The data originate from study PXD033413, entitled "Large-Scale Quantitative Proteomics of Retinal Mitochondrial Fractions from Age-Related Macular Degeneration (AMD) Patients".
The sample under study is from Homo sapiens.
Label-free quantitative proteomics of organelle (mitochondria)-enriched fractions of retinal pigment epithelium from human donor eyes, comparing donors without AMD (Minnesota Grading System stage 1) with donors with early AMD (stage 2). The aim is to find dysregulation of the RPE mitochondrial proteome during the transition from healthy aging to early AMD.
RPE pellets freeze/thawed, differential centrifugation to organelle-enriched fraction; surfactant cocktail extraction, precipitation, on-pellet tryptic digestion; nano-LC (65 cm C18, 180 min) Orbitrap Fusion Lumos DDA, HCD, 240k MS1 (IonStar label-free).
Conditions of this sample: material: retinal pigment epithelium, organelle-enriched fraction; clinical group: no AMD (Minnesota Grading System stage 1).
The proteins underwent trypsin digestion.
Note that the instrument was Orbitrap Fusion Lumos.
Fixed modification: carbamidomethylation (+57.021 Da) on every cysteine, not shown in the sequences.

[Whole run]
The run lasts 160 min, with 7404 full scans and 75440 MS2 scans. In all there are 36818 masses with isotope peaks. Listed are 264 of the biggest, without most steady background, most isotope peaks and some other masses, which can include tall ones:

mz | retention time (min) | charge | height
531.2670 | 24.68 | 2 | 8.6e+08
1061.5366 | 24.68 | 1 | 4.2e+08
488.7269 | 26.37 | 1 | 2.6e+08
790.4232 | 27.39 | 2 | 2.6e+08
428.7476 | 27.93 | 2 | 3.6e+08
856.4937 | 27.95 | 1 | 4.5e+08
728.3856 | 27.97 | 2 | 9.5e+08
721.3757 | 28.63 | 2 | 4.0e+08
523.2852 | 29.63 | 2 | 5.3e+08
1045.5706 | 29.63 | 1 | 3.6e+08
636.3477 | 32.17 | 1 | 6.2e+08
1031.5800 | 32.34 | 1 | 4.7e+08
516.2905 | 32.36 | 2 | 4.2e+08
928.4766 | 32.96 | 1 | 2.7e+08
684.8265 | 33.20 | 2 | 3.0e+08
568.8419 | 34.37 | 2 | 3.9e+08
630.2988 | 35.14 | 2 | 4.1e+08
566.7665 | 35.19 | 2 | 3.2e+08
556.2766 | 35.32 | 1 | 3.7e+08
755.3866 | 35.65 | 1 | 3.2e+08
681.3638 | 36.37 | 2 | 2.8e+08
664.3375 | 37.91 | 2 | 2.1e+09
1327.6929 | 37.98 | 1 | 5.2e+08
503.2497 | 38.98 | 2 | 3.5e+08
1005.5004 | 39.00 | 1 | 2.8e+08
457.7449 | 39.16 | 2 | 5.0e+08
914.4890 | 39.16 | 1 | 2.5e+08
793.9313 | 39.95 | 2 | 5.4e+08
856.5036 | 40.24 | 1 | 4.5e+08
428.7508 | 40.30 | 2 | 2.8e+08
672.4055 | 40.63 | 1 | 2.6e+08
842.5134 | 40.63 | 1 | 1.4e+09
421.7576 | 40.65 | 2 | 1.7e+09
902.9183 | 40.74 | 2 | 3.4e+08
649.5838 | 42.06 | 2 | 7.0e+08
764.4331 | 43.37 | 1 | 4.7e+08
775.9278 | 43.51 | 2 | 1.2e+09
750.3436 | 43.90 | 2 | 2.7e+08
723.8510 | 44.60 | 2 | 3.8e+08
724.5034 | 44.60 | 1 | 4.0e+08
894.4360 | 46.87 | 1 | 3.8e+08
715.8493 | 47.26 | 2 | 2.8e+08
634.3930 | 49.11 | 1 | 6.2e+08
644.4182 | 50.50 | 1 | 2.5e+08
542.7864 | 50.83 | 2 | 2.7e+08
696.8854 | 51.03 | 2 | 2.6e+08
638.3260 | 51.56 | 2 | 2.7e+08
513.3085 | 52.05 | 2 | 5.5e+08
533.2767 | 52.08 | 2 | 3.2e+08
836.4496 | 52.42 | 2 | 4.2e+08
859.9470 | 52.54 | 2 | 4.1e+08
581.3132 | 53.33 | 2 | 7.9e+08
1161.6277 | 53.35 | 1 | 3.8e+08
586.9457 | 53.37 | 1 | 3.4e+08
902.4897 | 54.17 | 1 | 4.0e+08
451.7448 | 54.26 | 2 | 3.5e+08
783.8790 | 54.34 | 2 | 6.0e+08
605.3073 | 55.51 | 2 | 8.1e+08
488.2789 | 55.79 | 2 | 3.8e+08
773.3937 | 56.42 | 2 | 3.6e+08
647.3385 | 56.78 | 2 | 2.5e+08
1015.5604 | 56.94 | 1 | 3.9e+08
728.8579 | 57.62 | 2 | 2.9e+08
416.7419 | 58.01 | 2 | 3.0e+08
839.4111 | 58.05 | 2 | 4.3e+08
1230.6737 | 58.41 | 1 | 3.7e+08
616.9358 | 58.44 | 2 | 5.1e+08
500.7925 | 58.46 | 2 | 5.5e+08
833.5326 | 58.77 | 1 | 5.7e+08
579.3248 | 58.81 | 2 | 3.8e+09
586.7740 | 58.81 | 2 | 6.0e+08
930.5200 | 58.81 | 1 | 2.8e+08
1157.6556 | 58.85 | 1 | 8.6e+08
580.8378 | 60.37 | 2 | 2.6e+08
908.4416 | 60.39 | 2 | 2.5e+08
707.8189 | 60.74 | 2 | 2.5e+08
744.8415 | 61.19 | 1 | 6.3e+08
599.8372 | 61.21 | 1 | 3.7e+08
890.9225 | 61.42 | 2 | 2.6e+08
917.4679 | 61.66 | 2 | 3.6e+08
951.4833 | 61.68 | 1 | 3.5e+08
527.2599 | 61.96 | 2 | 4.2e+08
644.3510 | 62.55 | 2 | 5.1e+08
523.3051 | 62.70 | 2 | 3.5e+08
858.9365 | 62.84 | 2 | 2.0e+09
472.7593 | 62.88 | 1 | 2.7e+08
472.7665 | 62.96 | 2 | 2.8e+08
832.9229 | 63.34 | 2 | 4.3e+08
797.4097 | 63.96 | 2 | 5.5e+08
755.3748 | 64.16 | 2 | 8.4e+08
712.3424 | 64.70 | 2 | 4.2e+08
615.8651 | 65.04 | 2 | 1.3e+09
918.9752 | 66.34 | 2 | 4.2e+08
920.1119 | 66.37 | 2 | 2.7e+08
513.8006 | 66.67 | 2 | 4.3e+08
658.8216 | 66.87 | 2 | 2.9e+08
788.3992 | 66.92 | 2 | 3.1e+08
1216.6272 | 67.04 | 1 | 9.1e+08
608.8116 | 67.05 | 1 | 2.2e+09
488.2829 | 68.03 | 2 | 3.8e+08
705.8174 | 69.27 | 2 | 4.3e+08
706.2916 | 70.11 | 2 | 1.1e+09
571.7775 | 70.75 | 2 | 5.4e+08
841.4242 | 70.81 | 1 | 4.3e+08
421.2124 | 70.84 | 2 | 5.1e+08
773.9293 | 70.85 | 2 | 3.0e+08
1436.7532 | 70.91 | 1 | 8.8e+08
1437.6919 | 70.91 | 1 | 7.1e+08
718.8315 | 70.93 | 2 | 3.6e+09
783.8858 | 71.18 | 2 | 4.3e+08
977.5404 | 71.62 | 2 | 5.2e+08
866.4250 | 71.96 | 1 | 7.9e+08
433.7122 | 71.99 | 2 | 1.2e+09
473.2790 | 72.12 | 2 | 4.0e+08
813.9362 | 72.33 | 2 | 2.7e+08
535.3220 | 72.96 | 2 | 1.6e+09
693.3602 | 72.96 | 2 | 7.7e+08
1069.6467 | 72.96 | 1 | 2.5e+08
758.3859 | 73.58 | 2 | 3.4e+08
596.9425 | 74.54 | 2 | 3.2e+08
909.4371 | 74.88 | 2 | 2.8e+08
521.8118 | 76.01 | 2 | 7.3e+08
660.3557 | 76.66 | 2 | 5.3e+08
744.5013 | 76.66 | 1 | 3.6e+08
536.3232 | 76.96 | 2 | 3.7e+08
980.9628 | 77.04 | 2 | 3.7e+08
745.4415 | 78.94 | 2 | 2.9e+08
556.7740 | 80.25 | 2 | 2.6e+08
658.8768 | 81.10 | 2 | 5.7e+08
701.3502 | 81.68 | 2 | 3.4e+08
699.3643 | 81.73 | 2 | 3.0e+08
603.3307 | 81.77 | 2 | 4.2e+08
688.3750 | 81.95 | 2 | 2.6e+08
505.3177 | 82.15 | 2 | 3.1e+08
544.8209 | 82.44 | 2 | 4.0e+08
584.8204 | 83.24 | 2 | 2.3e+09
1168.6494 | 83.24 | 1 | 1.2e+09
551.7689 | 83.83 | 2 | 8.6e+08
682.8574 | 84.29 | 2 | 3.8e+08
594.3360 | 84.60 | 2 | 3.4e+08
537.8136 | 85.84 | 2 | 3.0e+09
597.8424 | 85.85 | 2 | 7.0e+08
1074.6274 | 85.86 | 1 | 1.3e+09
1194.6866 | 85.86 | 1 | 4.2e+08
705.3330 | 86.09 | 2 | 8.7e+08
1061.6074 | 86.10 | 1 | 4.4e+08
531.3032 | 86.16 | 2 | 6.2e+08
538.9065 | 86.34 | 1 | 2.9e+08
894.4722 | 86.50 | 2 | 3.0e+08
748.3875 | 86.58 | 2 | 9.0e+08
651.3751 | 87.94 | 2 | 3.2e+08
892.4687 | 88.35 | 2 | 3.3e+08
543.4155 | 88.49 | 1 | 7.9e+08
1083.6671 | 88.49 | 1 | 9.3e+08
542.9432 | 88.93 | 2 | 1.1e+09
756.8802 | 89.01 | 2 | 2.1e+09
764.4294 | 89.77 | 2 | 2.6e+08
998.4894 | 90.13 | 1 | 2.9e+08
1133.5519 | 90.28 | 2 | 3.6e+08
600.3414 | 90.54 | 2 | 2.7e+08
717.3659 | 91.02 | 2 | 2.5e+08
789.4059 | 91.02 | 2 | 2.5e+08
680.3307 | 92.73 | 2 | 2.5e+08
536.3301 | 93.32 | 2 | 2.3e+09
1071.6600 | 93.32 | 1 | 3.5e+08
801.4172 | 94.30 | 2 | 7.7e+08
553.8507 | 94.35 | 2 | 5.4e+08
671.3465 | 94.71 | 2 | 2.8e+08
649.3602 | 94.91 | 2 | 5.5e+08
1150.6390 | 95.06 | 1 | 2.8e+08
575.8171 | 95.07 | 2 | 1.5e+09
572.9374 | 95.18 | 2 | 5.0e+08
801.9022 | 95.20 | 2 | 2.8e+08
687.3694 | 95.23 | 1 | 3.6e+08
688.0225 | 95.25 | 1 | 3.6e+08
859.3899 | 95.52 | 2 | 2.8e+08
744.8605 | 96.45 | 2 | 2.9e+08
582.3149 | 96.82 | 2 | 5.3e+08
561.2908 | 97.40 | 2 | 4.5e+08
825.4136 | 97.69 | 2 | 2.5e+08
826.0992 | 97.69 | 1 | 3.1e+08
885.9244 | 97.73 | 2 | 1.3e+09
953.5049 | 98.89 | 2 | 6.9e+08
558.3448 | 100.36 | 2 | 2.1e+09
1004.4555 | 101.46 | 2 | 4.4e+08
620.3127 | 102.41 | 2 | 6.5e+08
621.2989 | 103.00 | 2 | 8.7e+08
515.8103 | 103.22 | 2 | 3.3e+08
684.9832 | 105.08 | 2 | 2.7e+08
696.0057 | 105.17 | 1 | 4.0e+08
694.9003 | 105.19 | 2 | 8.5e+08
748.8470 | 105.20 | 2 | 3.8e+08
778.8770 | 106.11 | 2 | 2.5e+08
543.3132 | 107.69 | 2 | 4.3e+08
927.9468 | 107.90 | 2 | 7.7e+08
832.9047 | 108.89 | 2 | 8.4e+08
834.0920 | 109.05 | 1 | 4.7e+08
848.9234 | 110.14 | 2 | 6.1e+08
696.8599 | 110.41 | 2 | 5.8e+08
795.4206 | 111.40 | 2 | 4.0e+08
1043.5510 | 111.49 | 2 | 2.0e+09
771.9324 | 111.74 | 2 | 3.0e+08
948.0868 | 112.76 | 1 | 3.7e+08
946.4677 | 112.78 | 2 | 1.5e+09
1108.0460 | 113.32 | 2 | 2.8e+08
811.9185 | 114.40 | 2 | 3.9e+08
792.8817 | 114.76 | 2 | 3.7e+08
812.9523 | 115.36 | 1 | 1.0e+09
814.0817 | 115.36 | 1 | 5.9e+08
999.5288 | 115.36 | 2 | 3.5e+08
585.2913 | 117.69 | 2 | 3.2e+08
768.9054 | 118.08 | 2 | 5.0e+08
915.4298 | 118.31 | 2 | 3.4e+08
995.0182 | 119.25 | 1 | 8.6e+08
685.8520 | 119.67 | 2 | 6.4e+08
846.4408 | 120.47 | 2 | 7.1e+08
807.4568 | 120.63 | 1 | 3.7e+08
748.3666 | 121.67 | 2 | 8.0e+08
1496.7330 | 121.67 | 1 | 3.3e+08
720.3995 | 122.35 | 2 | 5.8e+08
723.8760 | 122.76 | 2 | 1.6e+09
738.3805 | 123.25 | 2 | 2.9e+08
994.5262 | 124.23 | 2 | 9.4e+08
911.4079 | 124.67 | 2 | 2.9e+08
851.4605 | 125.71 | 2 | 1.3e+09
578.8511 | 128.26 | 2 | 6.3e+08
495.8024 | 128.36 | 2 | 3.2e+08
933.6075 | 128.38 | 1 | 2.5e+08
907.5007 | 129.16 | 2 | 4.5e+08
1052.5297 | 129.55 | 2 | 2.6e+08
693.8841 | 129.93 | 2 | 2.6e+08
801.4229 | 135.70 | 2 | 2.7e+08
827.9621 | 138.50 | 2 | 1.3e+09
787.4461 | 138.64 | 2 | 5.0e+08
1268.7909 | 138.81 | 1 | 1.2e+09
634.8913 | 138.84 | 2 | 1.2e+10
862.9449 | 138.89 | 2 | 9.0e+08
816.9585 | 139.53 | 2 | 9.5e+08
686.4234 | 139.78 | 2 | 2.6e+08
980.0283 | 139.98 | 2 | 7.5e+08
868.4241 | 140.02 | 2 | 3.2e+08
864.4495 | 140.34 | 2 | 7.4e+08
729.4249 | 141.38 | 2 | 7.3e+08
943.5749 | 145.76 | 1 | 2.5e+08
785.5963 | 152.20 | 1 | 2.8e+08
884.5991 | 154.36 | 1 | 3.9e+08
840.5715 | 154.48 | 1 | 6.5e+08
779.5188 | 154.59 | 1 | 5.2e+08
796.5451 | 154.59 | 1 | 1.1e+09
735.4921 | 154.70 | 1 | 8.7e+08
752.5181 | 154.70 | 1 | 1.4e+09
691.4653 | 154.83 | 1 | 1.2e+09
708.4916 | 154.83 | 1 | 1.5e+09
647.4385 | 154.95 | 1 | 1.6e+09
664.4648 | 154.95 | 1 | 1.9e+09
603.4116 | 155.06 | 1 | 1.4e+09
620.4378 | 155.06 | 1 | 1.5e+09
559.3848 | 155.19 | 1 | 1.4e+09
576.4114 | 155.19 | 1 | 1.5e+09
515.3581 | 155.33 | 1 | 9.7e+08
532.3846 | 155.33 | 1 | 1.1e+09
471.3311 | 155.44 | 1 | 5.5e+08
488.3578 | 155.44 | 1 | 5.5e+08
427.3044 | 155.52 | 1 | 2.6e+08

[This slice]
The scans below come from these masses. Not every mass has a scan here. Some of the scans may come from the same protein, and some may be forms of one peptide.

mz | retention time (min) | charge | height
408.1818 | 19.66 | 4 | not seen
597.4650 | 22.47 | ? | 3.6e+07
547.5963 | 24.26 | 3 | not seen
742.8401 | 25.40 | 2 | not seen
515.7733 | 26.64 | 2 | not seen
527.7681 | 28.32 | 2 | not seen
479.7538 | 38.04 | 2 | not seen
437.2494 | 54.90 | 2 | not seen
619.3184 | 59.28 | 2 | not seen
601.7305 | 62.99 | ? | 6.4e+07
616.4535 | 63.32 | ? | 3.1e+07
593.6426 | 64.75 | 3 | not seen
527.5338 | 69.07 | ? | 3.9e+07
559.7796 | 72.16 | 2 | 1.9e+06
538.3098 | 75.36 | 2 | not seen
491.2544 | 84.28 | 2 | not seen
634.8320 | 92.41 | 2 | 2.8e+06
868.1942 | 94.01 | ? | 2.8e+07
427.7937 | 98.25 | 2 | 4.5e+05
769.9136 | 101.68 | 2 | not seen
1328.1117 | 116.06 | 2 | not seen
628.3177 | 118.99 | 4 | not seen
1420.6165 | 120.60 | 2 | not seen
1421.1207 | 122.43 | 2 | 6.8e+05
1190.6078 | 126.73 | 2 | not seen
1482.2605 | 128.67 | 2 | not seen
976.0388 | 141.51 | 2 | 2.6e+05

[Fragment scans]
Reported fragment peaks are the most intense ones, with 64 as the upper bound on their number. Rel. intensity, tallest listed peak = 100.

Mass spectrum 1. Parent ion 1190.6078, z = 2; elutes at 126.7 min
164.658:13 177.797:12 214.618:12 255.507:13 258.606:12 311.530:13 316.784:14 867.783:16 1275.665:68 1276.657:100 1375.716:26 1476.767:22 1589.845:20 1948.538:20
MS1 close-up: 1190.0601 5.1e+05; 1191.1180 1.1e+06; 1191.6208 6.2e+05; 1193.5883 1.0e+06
Explained peaks:
1276.66,y11
1375.72,y12 +V
1476.77,y13 +T
1589.85,y14 +L
Best match: GSQQYRALTVPELTQQ[Deamidated]VFDAK [0.20] or GSQQYRALTVPELTQ[Deamidated]QVFDAK [0.20] or GSQQYR[Deamidated]ALTVPELTQQVFDAK [0.10]
Positional isomers that this scan does not fully resolve.

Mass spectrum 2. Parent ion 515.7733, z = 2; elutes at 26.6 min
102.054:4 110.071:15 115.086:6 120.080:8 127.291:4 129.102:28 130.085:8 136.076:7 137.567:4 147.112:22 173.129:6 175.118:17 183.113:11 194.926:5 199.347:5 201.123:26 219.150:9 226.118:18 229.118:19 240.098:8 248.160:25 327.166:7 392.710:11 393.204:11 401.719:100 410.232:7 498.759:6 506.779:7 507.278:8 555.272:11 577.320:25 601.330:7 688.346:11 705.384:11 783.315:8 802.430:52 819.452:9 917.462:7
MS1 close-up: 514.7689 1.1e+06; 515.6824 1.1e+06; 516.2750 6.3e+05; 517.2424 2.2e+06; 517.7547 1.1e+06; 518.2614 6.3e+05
Explained peaks:
147.11,y1 +K
248.16,y2 +T
577.32,y5 +TVE
705.38,y6 +Q
802.43,y7 +P
401.72,y7²⁺
917.46,y8 +D
229.12,b2 +LD
555.27,b5 +PQT
129.10,y1-H2O
130.09,y1-NH3
688.35,y6-NH3
392.71,y7-H2O²⁺
393.20,y7-NH3²⁺
201.12,a2
226.12,internal-PQ
327.17,internal-PQT
102.05,imm(E)
Best match: LDPQTVETK [0.99]

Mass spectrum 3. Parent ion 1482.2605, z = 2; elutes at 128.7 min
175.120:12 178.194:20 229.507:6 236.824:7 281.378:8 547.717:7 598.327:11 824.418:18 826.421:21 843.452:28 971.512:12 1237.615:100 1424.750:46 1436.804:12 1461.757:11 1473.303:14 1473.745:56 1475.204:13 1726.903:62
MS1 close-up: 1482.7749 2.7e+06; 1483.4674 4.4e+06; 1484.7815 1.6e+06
Explained peaks:
175.12,y1 +R
843.45,y9
971.51,y10 +Q
1726.90,y17
1424.75,y27²⁺
598.33,b5
824.42,b7 +PE
1237.62,b11
826.42,y9-NH3
1473.75,p-NH3²⁺
Best match: DVNLRPEQLGDICVGNVLQPGAGAIMAR [0.90]

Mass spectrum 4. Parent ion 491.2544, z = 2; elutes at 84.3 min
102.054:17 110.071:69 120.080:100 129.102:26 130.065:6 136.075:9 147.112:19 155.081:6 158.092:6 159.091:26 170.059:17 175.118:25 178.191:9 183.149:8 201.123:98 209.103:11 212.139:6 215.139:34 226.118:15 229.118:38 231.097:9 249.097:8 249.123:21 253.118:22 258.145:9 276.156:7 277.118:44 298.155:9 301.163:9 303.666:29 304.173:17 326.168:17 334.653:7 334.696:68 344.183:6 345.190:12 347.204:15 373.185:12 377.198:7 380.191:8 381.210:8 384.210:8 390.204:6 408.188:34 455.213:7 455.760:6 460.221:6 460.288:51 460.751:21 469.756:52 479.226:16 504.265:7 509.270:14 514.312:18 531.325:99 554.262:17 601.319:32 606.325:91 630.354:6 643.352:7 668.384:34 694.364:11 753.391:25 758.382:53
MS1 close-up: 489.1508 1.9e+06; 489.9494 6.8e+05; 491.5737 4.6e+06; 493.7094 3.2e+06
Explained peaks:
147.11,y1 +K
381.21,y3 +FS
509.27,y5 +GA
606.33,y6 +P
303.67,y6²⁺
753.39,y7 +F
377.20,y7²⁺
229.12,b2 +DL
129.10,y1-H2O
201.12,a2
226.12,internal-PGA
373.19,internal-FPGA
120.08,imm(F)
Best match: DLFPGAFSK [0.99]
Probable second peptide in the scan: RFPLEDIPLDEK (3+), giving y2 276.16, y4 504.27, b4 514.31, y5 601.32, b5 643.35, b6 758.38

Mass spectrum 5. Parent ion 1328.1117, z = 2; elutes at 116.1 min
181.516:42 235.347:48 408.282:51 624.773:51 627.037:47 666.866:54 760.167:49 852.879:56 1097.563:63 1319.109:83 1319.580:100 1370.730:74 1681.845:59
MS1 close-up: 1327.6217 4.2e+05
Explained peaks:
1370.73,y13
1681.85,y16 +HSS
1319.11,p-NH3²⁺
Best match: CPEETPVCHSSPWLSPLASMVGGR selected as M+1 [0.60]

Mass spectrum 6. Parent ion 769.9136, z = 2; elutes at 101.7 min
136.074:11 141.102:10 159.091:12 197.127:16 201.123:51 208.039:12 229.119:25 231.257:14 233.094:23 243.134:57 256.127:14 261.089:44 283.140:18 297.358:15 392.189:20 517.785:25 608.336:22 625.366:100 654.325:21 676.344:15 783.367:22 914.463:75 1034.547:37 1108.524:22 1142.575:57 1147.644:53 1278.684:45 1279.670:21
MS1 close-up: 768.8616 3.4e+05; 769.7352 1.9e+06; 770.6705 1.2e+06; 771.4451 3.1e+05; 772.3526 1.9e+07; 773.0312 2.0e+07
Explained peaks:
914.46,y8
625.37,b6
517.79,b10²⁺
1147.64,b11 +L
1278.68,b12 +M
243.13,y2-H2O
608.34,b6-NH3
233.09,internal-ME-CO
256.13,internal-PSA
261.09,internal-ME
654.33,internal-PPNTLM
Best match: KPSALQPPNTLMEL [0.90]

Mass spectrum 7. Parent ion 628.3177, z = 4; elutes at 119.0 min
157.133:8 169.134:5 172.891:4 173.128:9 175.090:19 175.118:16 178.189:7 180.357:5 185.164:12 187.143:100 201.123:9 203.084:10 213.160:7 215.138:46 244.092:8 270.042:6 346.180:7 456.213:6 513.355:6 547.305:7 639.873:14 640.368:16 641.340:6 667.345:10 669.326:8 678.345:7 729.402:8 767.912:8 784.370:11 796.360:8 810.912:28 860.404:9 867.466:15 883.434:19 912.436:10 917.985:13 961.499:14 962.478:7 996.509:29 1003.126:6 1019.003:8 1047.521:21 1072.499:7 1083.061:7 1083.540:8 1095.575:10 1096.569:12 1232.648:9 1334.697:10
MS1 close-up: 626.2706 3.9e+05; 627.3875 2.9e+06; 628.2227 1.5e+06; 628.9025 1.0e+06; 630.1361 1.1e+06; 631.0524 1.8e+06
Explained peaks:
175.12,y1 +R
669.33,y5
784.37,y6 +D
883.43,y7 +V
996.51,y8 +I
1095.58,y9 +V
1232.65,y10 +H
667.35,y11²⁺ +T
810.91,y14²⁺ +STV
867.47,y15²⁺ +L
917.99,y16²⁺ +T
961.50,y17²⁺ +S
641.34,y17³⁺
1019.00,y18²⁺ +D
1047.52,y19²⁺ +G
1083.06,y20²⁺ +A
215.14,b2 +TL
346.18,b3 +M
187.14,a2
173.13,internal-LS-CO
175.09,internal-MA-CO
185.16,internal-VI-CO
201.12,internal-LS
203.08,internal-MA
213.16,internal-VI
244.09,internal-AGD
1096.57,y9 isotope
Best match: TLMAGDSTLSTVTHVIVDEVHER [0.99]

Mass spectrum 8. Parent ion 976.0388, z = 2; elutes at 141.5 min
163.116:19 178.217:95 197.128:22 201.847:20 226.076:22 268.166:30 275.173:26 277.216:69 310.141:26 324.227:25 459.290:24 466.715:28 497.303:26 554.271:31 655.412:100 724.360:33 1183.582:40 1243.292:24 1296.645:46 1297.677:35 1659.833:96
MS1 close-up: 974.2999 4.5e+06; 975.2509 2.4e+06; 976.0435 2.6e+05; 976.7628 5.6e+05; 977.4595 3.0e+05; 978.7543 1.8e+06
Explained peaks:
275.17,y2 +QK
459.29,y4 +AL
655.41,y6 +PV
310.14,b3 +PPD
554.27,b5 +IM
724.36,b7 +GI
1183.58,b12
1296.65,b13 +I
268.17,internal-IGP
Best match: PPDIMGIGPAYAIPVALQK [0.90]

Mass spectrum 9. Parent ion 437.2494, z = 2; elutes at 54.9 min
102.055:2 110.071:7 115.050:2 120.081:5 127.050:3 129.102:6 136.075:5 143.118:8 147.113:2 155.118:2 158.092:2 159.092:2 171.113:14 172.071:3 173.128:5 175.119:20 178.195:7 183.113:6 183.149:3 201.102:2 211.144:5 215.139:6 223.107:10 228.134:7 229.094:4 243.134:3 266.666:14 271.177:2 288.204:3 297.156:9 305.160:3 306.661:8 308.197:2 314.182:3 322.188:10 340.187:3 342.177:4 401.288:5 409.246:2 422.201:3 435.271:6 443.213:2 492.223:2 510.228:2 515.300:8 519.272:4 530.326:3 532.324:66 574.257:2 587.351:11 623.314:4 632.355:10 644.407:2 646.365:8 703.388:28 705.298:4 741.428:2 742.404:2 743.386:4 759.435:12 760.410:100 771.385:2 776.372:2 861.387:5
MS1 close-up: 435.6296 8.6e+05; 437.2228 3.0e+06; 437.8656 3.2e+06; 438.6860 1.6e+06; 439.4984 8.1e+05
Explained peaks:
175.12,y1 +R
322.19,y2 +F
435.27,y3 +L
532.32,y4 +P
266.67,y4²⁺
646.37,y5 +N
703.39,y6 +G
760.41,y7 +G
171.11,b2 +LG
228.13,b3 +G
342.18,b4 +N
158.09,y1-NH3
305.16,y2-NH3
515.30,y4-NH3
743.39,y7-NH3
422.20,b5-NH3
143.12,a2
314.18,a4
115.05,internal-GG
172.07,internal-GN
183.15,internal-PL-CO
211.14,internal-PL
229.09,internal-GGN
120.08,imm(F)
Best match: LGGNPLFR [0.99]

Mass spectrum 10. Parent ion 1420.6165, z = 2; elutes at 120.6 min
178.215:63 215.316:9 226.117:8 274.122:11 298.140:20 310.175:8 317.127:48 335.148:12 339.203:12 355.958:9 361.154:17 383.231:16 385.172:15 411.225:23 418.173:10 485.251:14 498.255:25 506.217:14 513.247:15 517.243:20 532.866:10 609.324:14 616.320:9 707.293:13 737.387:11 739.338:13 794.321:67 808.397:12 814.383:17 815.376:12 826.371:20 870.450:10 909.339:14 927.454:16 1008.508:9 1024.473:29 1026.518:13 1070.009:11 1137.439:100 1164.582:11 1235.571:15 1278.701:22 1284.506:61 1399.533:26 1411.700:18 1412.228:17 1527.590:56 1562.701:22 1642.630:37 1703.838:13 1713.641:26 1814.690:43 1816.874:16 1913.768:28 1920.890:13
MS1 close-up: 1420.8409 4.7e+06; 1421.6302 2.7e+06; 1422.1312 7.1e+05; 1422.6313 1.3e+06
Explained peaks:
335.15,y2 +CR
506.22,y4 +GN
707.29,y6 +SN
794.32,y7 +S
909.34,y8 +D
1137.44,y10 +PM
1284.51,y11 +F
1399.53,y12 +D
1527.59,y14 +GA
1642.63,y15 +D
1713.64,y16 +A
1814.69,y17 +T
1913.77,y18 +V
317.13,b3 +GVC
517.24,b5 +IS
814.38,b8 +PEA
927.45,b9 +I
1026.52,b10 +V
1008.51,b10-H2O
274.12,internal-CI
298.14,internal-PEA
361.15,internal-CIS
385.17,internal-SPEA
411.23,internal-PEAI
Best match: GVCISPEAIVTADGADFPMDSSNGNCR [0.99]

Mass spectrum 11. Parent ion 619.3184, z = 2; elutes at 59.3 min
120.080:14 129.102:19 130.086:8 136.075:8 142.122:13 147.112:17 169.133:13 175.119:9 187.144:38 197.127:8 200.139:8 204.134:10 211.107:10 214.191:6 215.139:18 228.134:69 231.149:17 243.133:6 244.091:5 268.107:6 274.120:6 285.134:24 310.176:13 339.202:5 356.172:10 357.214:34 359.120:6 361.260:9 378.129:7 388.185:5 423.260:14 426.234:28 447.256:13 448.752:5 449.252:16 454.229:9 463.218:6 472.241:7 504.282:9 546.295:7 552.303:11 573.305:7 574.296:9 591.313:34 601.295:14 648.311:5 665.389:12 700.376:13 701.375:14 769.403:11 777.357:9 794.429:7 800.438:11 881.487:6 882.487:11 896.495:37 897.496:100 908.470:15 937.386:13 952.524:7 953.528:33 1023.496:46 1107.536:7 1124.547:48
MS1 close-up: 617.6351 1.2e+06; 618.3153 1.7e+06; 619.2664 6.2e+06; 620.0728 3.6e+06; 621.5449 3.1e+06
Explained peaks:
147.11,y1 +K
310.18,y2 +Y
423.26,y3 +L
552.30,y4 +E
665.39,y5 +L
794.43,y6 +E
908.47,y7 +N
1023.50,y8 +D
1124.55,y9 +T
215.14,b2 +IT
129.10,y1-H2O
130.09,y1-NH3
197.13,b2-H2O
187.14,a2
359.12,internal-DNE
136.08,imm(Y)
Best match: ITDNELELYK [0.99]

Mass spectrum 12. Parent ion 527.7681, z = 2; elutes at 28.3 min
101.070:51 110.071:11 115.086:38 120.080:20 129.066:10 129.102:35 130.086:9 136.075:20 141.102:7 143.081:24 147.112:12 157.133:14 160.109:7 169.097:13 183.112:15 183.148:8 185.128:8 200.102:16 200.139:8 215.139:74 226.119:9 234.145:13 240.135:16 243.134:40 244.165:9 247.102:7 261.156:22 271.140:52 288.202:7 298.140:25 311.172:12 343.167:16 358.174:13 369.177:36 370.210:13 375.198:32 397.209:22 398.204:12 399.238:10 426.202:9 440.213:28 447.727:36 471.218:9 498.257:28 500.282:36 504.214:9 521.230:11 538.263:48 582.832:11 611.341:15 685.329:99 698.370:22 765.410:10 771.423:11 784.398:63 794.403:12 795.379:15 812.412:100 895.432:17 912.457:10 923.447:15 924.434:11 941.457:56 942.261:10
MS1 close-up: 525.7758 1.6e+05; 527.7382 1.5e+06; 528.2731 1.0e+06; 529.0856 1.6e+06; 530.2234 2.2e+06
Explained peaks:
147.11,y1 +K
261.16,y2 +N
375.20,y3 +N
538.26,y4 +Y
685.33,y5 +F
343.17,y5²⁺
784.40,y6 +V
912.46,y7 +Q
143.08,b2 +AA
271.14,b3 +Q
370.21,b4 +V
129.10,y1-H2O
130.09,y1-NH3
358.17,y3-NH3
521.23,y4-NH3
895.43,y7-NH3
115.09,a2
101.07,imm(Q)
120.08,imm(F)
136.08,imm(Y)
Best match: AAQVFYNNK [0.99]
Probable second peptide in the scan: IENSLTYSK (2+), giving y2 234.15, b2 243.13, y3 397.21, y4 498.26, y5 611.34, y6 698.37, y7 812.41, y8 941.46

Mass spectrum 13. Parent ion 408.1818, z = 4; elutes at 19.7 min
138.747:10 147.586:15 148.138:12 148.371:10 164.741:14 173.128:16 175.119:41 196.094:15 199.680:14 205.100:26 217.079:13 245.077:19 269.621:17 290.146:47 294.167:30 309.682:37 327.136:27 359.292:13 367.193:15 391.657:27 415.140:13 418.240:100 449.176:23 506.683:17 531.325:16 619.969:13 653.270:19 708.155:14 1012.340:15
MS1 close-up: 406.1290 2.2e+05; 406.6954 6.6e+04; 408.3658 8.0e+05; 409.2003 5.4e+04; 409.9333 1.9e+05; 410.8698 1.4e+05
Explained peaks:
175.12,y1 +R
290.15,y2 +D
418.24,y3 +K
531.33,y4 +L
309.68,y5²⁺ +S
367.19,y6²⁺ +D
294.17,b2 +RH
147.59,b2²⁺
205.10,b3²⁺ +D
269.62,b4²⁺ +E
653.27,b5 +D
327.14,b5²⁺
391.66,b6²⁺ +E
449.18,b7²⁺ +D
506.68,b8²⁺ +D
196.09,b3-H2O²⁺
245.08,internal-DE
Best match: RHDEDEDDSLKDR [0.99]

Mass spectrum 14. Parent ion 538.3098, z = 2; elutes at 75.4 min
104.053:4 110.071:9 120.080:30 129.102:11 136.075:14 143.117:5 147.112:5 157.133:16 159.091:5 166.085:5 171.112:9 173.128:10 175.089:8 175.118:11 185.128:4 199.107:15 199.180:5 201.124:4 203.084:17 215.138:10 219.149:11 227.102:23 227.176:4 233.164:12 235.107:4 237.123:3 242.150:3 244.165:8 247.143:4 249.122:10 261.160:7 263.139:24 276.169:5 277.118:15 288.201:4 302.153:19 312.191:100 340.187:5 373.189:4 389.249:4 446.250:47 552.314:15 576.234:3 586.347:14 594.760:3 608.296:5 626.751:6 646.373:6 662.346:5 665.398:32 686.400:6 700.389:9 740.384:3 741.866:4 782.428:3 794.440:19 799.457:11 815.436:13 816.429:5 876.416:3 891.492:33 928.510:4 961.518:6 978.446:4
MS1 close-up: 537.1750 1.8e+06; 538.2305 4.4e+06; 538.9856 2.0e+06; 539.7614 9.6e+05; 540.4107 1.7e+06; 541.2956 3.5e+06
Explained peaks:
175.12,y1 +R
276.17,y2 +T
389.25,y3 +L
552.31,y4 +Y
665.40,y5 +I
794.44,y6 +E
891.49,y7 +P
446.25,y7²⁺
185.13,b2 +AI
157.13,a2
340.19,internal-IPE
136.08,imm(Y)
Best match: AIPEIYLTR [0.99]

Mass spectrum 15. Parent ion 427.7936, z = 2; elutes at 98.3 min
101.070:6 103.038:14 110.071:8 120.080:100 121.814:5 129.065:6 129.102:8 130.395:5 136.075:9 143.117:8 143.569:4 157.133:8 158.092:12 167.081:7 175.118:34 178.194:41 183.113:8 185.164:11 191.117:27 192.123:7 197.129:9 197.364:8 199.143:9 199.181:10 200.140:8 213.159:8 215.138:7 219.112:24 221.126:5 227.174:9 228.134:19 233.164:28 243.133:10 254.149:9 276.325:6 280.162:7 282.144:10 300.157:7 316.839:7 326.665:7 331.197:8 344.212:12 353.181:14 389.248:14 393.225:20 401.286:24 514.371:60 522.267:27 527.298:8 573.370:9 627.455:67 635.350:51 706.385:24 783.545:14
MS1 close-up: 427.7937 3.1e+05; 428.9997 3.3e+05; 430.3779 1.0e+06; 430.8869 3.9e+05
Explained peaks:
175.12,y1 +R
401.29,y3 +LL
514.37,y4 +L
627.46,y5 +L
783.55,y7 +GV
129.07,b2 +AG
228.13,b3 +V
158.09,y1-NH3
101.07,a2
200.14,a3
Best match: AGVLLLLR [0.85] or LNLLLLR [0.05]
The evidence is split between these peptides.

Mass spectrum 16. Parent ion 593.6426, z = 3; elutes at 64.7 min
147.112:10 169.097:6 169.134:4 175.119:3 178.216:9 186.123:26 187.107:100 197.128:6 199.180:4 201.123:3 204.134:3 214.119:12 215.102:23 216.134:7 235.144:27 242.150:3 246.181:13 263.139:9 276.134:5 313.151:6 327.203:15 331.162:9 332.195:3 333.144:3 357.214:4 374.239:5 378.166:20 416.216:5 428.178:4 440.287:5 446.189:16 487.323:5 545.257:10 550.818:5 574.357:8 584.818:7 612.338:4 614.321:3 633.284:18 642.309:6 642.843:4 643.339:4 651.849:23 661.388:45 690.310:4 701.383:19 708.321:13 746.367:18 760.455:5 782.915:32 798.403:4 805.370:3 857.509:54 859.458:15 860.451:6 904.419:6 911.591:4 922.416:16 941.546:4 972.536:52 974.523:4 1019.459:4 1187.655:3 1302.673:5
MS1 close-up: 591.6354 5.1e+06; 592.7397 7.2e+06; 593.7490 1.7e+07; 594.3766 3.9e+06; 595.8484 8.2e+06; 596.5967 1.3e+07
Explained peaks:
147.11,y1 +K
246.18,y2 +V
374.24,y3 +Q
487.32,y4 +L
574.36,y5 +S
661.39,y6 +S
760.46,y7 +V
857.51,y8 +P
972.54,y9 +D
550.82,y10²⁺ +K
1187.66,y11 +S
651.85,y12²⁺ +D
701.38,y13²⁺ +V
782.92,y14²⁺ +Y
215.10,b2 +DV
378.17,b3 +Y
922.42,b8
1019.46,b9 +P
357.21,y3-NH3
642.84,y12-H2O²⁺
643.34,y12-NH3²⁺
187.11,a2
169.13,internal-PV-CO
197.13,internal-PV
201.12,internal-SL
216.13,internal-SK
235.14,internal-VY-CO
242.15,internal-LQ
263.14,internal-VY
313.15,internal-DSK-H2O
331.16,internal-DSK
416.22,internal-SSLQ
446.19,internal-DSKD
612.34,internal-PVSSLQ
Best match: DVYVDSKDPVSSLQVK [0.99]

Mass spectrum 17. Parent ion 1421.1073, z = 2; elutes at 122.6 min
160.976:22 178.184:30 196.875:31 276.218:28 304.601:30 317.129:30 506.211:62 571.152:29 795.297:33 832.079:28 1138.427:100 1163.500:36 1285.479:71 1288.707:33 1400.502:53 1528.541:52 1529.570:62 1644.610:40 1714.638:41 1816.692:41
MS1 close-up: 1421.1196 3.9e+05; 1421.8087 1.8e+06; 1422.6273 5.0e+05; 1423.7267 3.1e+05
Compared with scan 10, the neutral mass is about 0.98 Da heavier. Shared peaks include scan 10's b3 and y4. Shifted by that mass: scan 10's y7 to 795.30, y10 to 1138.43, y11 to 1285.48, y12 to 1400.50, y14 to 1528.54.
Explained peaks:
506.21,y4
795.30,y7 +SSN[Deamidated]
1138.43,y10 +PMD
1285.48,y11 +F
1400.50,y12 +D
1528.54,y14 +GA
1714.64,y16 +AD
317.13,b3 +GVC
Best match: GVCISPEAIVTADGADFPMDSSN[Deamidated]GNCR [0.90]

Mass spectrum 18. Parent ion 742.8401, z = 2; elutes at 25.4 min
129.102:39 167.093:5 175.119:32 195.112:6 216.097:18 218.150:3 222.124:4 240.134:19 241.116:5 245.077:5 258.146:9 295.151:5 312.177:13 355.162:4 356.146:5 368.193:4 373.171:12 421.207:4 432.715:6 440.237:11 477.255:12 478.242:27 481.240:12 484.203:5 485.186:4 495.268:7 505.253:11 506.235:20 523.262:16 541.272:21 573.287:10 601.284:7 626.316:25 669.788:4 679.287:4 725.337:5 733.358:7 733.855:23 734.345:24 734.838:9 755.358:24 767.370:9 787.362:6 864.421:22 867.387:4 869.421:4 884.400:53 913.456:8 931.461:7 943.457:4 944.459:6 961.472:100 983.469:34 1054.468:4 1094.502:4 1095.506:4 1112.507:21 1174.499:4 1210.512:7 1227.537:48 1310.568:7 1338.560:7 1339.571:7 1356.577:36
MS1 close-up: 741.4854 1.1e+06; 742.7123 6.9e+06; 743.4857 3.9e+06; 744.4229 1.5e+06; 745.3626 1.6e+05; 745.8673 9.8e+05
Explained peaks:
175.12,y1 +R
312.18,y2 +H
440.24,y3 +Q
626.32,y4 +W
755.36,y5 +E
884.40,y6 +E
983.47,y7 +V
1112.51,y8 +E
1227.54,y9 +D
1356.58,y10 +E
258.15,b2 +KE
373.17,b3 +D
601.28,b5 +EV
1310.57,b10
295.15,y2-NH3
1094.50,y8-H2O
1210.51,y9-NH3
1338.56,y10-H2O
669.79,y10-H2O²⁺
240.13,b2-H2O
241.12,b2-NH3
355.16,b3-H2O
356.15,b3-NH3
484.20,b4-H2O
485.19,b4-NH3
573.29,a5
245.08,internal-ED
1095.51,y8-H2O isotope
1339.57,y10-H2O isotope
Best match: KEDEVEEWQHR [0.99]

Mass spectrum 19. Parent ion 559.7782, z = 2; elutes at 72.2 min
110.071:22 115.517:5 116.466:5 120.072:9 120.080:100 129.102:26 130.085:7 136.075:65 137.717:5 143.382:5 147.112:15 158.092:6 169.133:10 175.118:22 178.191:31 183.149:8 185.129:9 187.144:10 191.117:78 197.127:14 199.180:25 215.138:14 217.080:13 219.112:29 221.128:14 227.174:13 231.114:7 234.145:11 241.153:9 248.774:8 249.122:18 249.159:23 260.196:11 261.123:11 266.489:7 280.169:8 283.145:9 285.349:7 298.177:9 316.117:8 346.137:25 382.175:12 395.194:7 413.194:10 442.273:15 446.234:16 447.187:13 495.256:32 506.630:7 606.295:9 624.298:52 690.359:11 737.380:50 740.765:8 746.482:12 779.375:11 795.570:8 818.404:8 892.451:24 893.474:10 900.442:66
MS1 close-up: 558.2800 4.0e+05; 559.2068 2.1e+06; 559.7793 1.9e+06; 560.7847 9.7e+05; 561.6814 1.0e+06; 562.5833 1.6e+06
Explained peaks:
147.11,y1 +K
234.15,y2 +S
737.38,y7
900.44,y8 +Y
219.11,b2 +AF
382.18,b3 +Y
495.26,b4 +L
624.30,b5 +E
129.10,y1-H2O
130.09,y1-NH3
606.30,b5-H2O
191.12,a2
120.08,imm(F)
136.08,imm(Y)
Best match: AFYLEGGFSK [0.99]

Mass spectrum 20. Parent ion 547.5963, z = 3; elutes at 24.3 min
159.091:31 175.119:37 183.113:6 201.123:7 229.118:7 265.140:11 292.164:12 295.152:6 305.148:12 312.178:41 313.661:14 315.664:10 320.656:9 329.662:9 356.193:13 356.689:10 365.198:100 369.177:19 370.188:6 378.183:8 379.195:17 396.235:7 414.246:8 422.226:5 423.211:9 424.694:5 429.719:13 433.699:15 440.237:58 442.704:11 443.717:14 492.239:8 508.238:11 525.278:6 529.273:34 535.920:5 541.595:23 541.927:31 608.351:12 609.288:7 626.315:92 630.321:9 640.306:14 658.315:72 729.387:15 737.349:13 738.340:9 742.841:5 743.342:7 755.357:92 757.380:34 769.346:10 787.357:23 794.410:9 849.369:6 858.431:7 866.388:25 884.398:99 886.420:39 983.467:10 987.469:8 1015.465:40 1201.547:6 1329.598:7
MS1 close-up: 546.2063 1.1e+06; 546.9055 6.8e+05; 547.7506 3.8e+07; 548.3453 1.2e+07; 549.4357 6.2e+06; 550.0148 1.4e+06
Compared with scan 18, this peptide measures about 156.10 Da heavier. Shared peaks include that scan's y1, y2, y3, y4, y5, y6 and y7. Moved by the same mass: scan 18's b2 to 414.25 (b3 here), b3 to 529.27 (b4 here), b5 to 757.38 (b6 here).
Explained peaks:
175.12,y1 +R
312.18,y2 +H
440.24,y3 +Q
626.32,y4 +W
313.66,y4²⁺
755.36,y5 +E
378.18,y5²⁺
884.40,y6 +E
442.70,y6²⁺
983.47,y7 +V
492.24,y7²⁺
742.84,y11²⁺
414.25,b3 +RKE
529.27,b4 +D
265.14,b4²⁺
658.32,b5 +E
329.66,b5²⁺
757.38,b6 +V
379.20,b6²⁺
886.42,b7 +E
443.72,b7²⁺
1015.47,b8 +E
508.24,b8²⁺
1201.55,b9 +W
1329.60,b10 +Q
295.15,y2-NH3
422.23,y3-H2O
423.21,y3-NH3
609.29,y4-NH3
305.15,y4-NH3²⁺
737.35,y5-H2O
369.18,y5-H2O²⁺
866.39,y6-H2O
433.70,y6-H2O²⁺
396.24,b3-H2O
640.31,b5-H2O
320.66,b5-H2O²⁺
370.19,b6-H2O²⁺
630.32,a5
729.39,a6
858.43,a7
987.47,a8
541.60,p-H2O³⁺
541.93,p-NH3³⁺
201.12,internal-EV-CO
229.12,internal-EV
159.09,imm(W)
743.34,y11²⁺ isotope
Best match: RKEDEVEEWQHR [0.99]

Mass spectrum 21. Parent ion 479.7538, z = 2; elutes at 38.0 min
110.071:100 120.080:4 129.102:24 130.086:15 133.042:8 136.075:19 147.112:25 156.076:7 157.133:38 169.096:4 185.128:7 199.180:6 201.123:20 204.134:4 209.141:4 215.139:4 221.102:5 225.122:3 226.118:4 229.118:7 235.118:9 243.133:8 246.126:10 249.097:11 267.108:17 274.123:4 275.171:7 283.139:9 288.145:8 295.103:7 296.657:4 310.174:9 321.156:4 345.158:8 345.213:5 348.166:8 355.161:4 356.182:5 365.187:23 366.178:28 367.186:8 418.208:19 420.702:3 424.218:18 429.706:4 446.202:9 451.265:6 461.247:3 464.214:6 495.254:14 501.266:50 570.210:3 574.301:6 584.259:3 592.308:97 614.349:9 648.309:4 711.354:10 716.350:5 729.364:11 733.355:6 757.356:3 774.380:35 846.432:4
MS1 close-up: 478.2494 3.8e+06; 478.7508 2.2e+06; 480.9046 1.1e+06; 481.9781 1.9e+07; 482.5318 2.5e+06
Explained peaks:
147.11,y1 +K
275.17,y3 +GA
501.27,y5 +PE
614.35,y6 +I
774.38,y7 +C
185.13,b2 +AI
345.16,b3 +C
129.10,y1-H2O
130.09,y1-NH3
201.12,y2-NH3
757.36,y7-NH3
157.13,a2
355.16,internal-PEGA
133.04,imm(C(cam))
Best match: AICIPEGAK [0.99]

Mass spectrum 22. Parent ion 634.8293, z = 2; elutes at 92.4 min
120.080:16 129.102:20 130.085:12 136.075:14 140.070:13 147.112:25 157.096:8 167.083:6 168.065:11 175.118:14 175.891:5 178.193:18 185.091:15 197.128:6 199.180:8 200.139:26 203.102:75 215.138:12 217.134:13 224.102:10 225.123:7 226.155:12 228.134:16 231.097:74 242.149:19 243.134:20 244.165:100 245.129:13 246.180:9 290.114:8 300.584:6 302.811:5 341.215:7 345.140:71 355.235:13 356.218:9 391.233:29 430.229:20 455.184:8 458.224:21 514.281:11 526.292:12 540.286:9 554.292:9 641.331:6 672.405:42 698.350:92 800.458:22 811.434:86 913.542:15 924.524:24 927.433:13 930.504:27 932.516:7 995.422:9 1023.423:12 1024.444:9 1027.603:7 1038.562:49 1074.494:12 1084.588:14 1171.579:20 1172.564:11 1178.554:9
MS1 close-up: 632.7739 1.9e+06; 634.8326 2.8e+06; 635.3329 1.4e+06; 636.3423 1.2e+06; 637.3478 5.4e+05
Explained peaks:
147.11,y1 +K
244.17,y2 +P
391.23,y3 +F
554.29,y4 +Y
641.33,y5 +S
698.35,y6 +G
811.43,y7 +L
924.52,y8 +L
1038.56,y9 +N
231.10,b2 +TE
345.14,b3 +N
458.22,b4 +L
129.10,y1-H2O
130.09,y1-NH3
226.16,y2-H2O
203.10,a2
430.23,a4
200.14,internal-NL-CO
217.13,internal-FP-CO
228.13,internal-NL
245.13,internal-FP
120.08,imm(F)
136.08,imm(Y)
Best match: TENLLGSYFPK [0.99]

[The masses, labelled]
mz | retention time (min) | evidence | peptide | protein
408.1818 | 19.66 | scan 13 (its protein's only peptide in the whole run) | RHDEDEDDSLKDR | FRYL (rests on one peptide)
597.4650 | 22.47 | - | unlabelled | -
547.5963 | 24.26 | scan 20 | RKEDEVEEWQHR | EZR
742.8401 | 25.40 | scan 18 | KEDEVEEWQHR | EZR
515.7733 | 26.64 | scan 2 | LDPQTVETK | ABR
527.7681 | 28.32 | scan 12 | AAQVFYNNK | ABCA2
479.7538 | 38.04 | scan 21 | AICIPEGAK | DARS2
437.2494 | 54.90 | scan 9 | LGGNPLFR | ABCA2
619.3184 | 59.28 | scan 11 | ITDNELELYK | SLC12A2
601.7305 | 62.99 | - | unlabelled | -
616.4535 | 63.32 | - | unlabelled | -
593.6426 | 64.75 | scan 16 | DVYVDSKDPVSSLQVK | NDUFAF4
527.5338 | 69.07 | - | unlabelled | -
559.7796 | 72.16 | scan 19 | AFYLEGGFSK | DUSP6
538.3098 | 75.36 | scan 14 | AIPEIYLTR | PLXNB1 (or a close relative)
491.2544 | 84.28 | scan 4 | DLFPGAFSK | PIGO
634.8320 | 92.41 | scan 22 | TENLLGSYFPK | PSME1
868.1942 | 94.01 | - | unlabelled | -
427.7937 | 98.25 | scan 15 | AGVLLLLR | TXNDC16
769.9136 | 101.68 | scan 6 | KPSALQPPNTLMEL | TMEM72
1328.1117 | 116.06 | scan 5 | CPEETPVCHSSPWLSPLASMVGGR selected as M+1 (uncertain) | PIGO, if the peptide is right
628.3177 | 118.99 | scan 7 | TLMAGDSTLSTVTHVIVDEVHER | YTHDC2
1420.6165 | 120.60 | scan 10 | GVCISPEAIVTADGADFPMDSSNGNCR | FRZB
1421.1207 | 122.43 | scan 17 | GVCISPEAIVTADGADFPMDSSN[Deamidated]GNCR | FRZB
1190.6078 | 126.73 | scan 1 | GSQQYRALTVPELTQQ[Deamidated]VFDAK (only a guess) | TUBB, if the peptide is right
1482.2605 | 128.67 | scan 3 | DVNLRPEQLGDICVGNVLQPGAGAIMAR | ACAA1
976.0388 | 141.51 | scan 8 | PPDIMGIGPAYAIPVALQK | ACAA1

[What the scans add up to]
- Scans 3 and 8: 2 peptides of 3-ketoacyl-CoA thiolase, peroxisomal (ACAA1, P09110). These scans cover residues 75-102 and 313-331 of its 424 residues.
- Scans 9 and 12: 2 peptides of ATP-binding cassette sub-family A member 2 (ABCA2, Q9BZC7). These scans cover residues 216-223 and 1726-1734 of its 2435 residues.
- Scans 18 and 20: 2 peptides of Ezrin (EZR, P15311). These scans cover residues 437-448 of its 586 residues.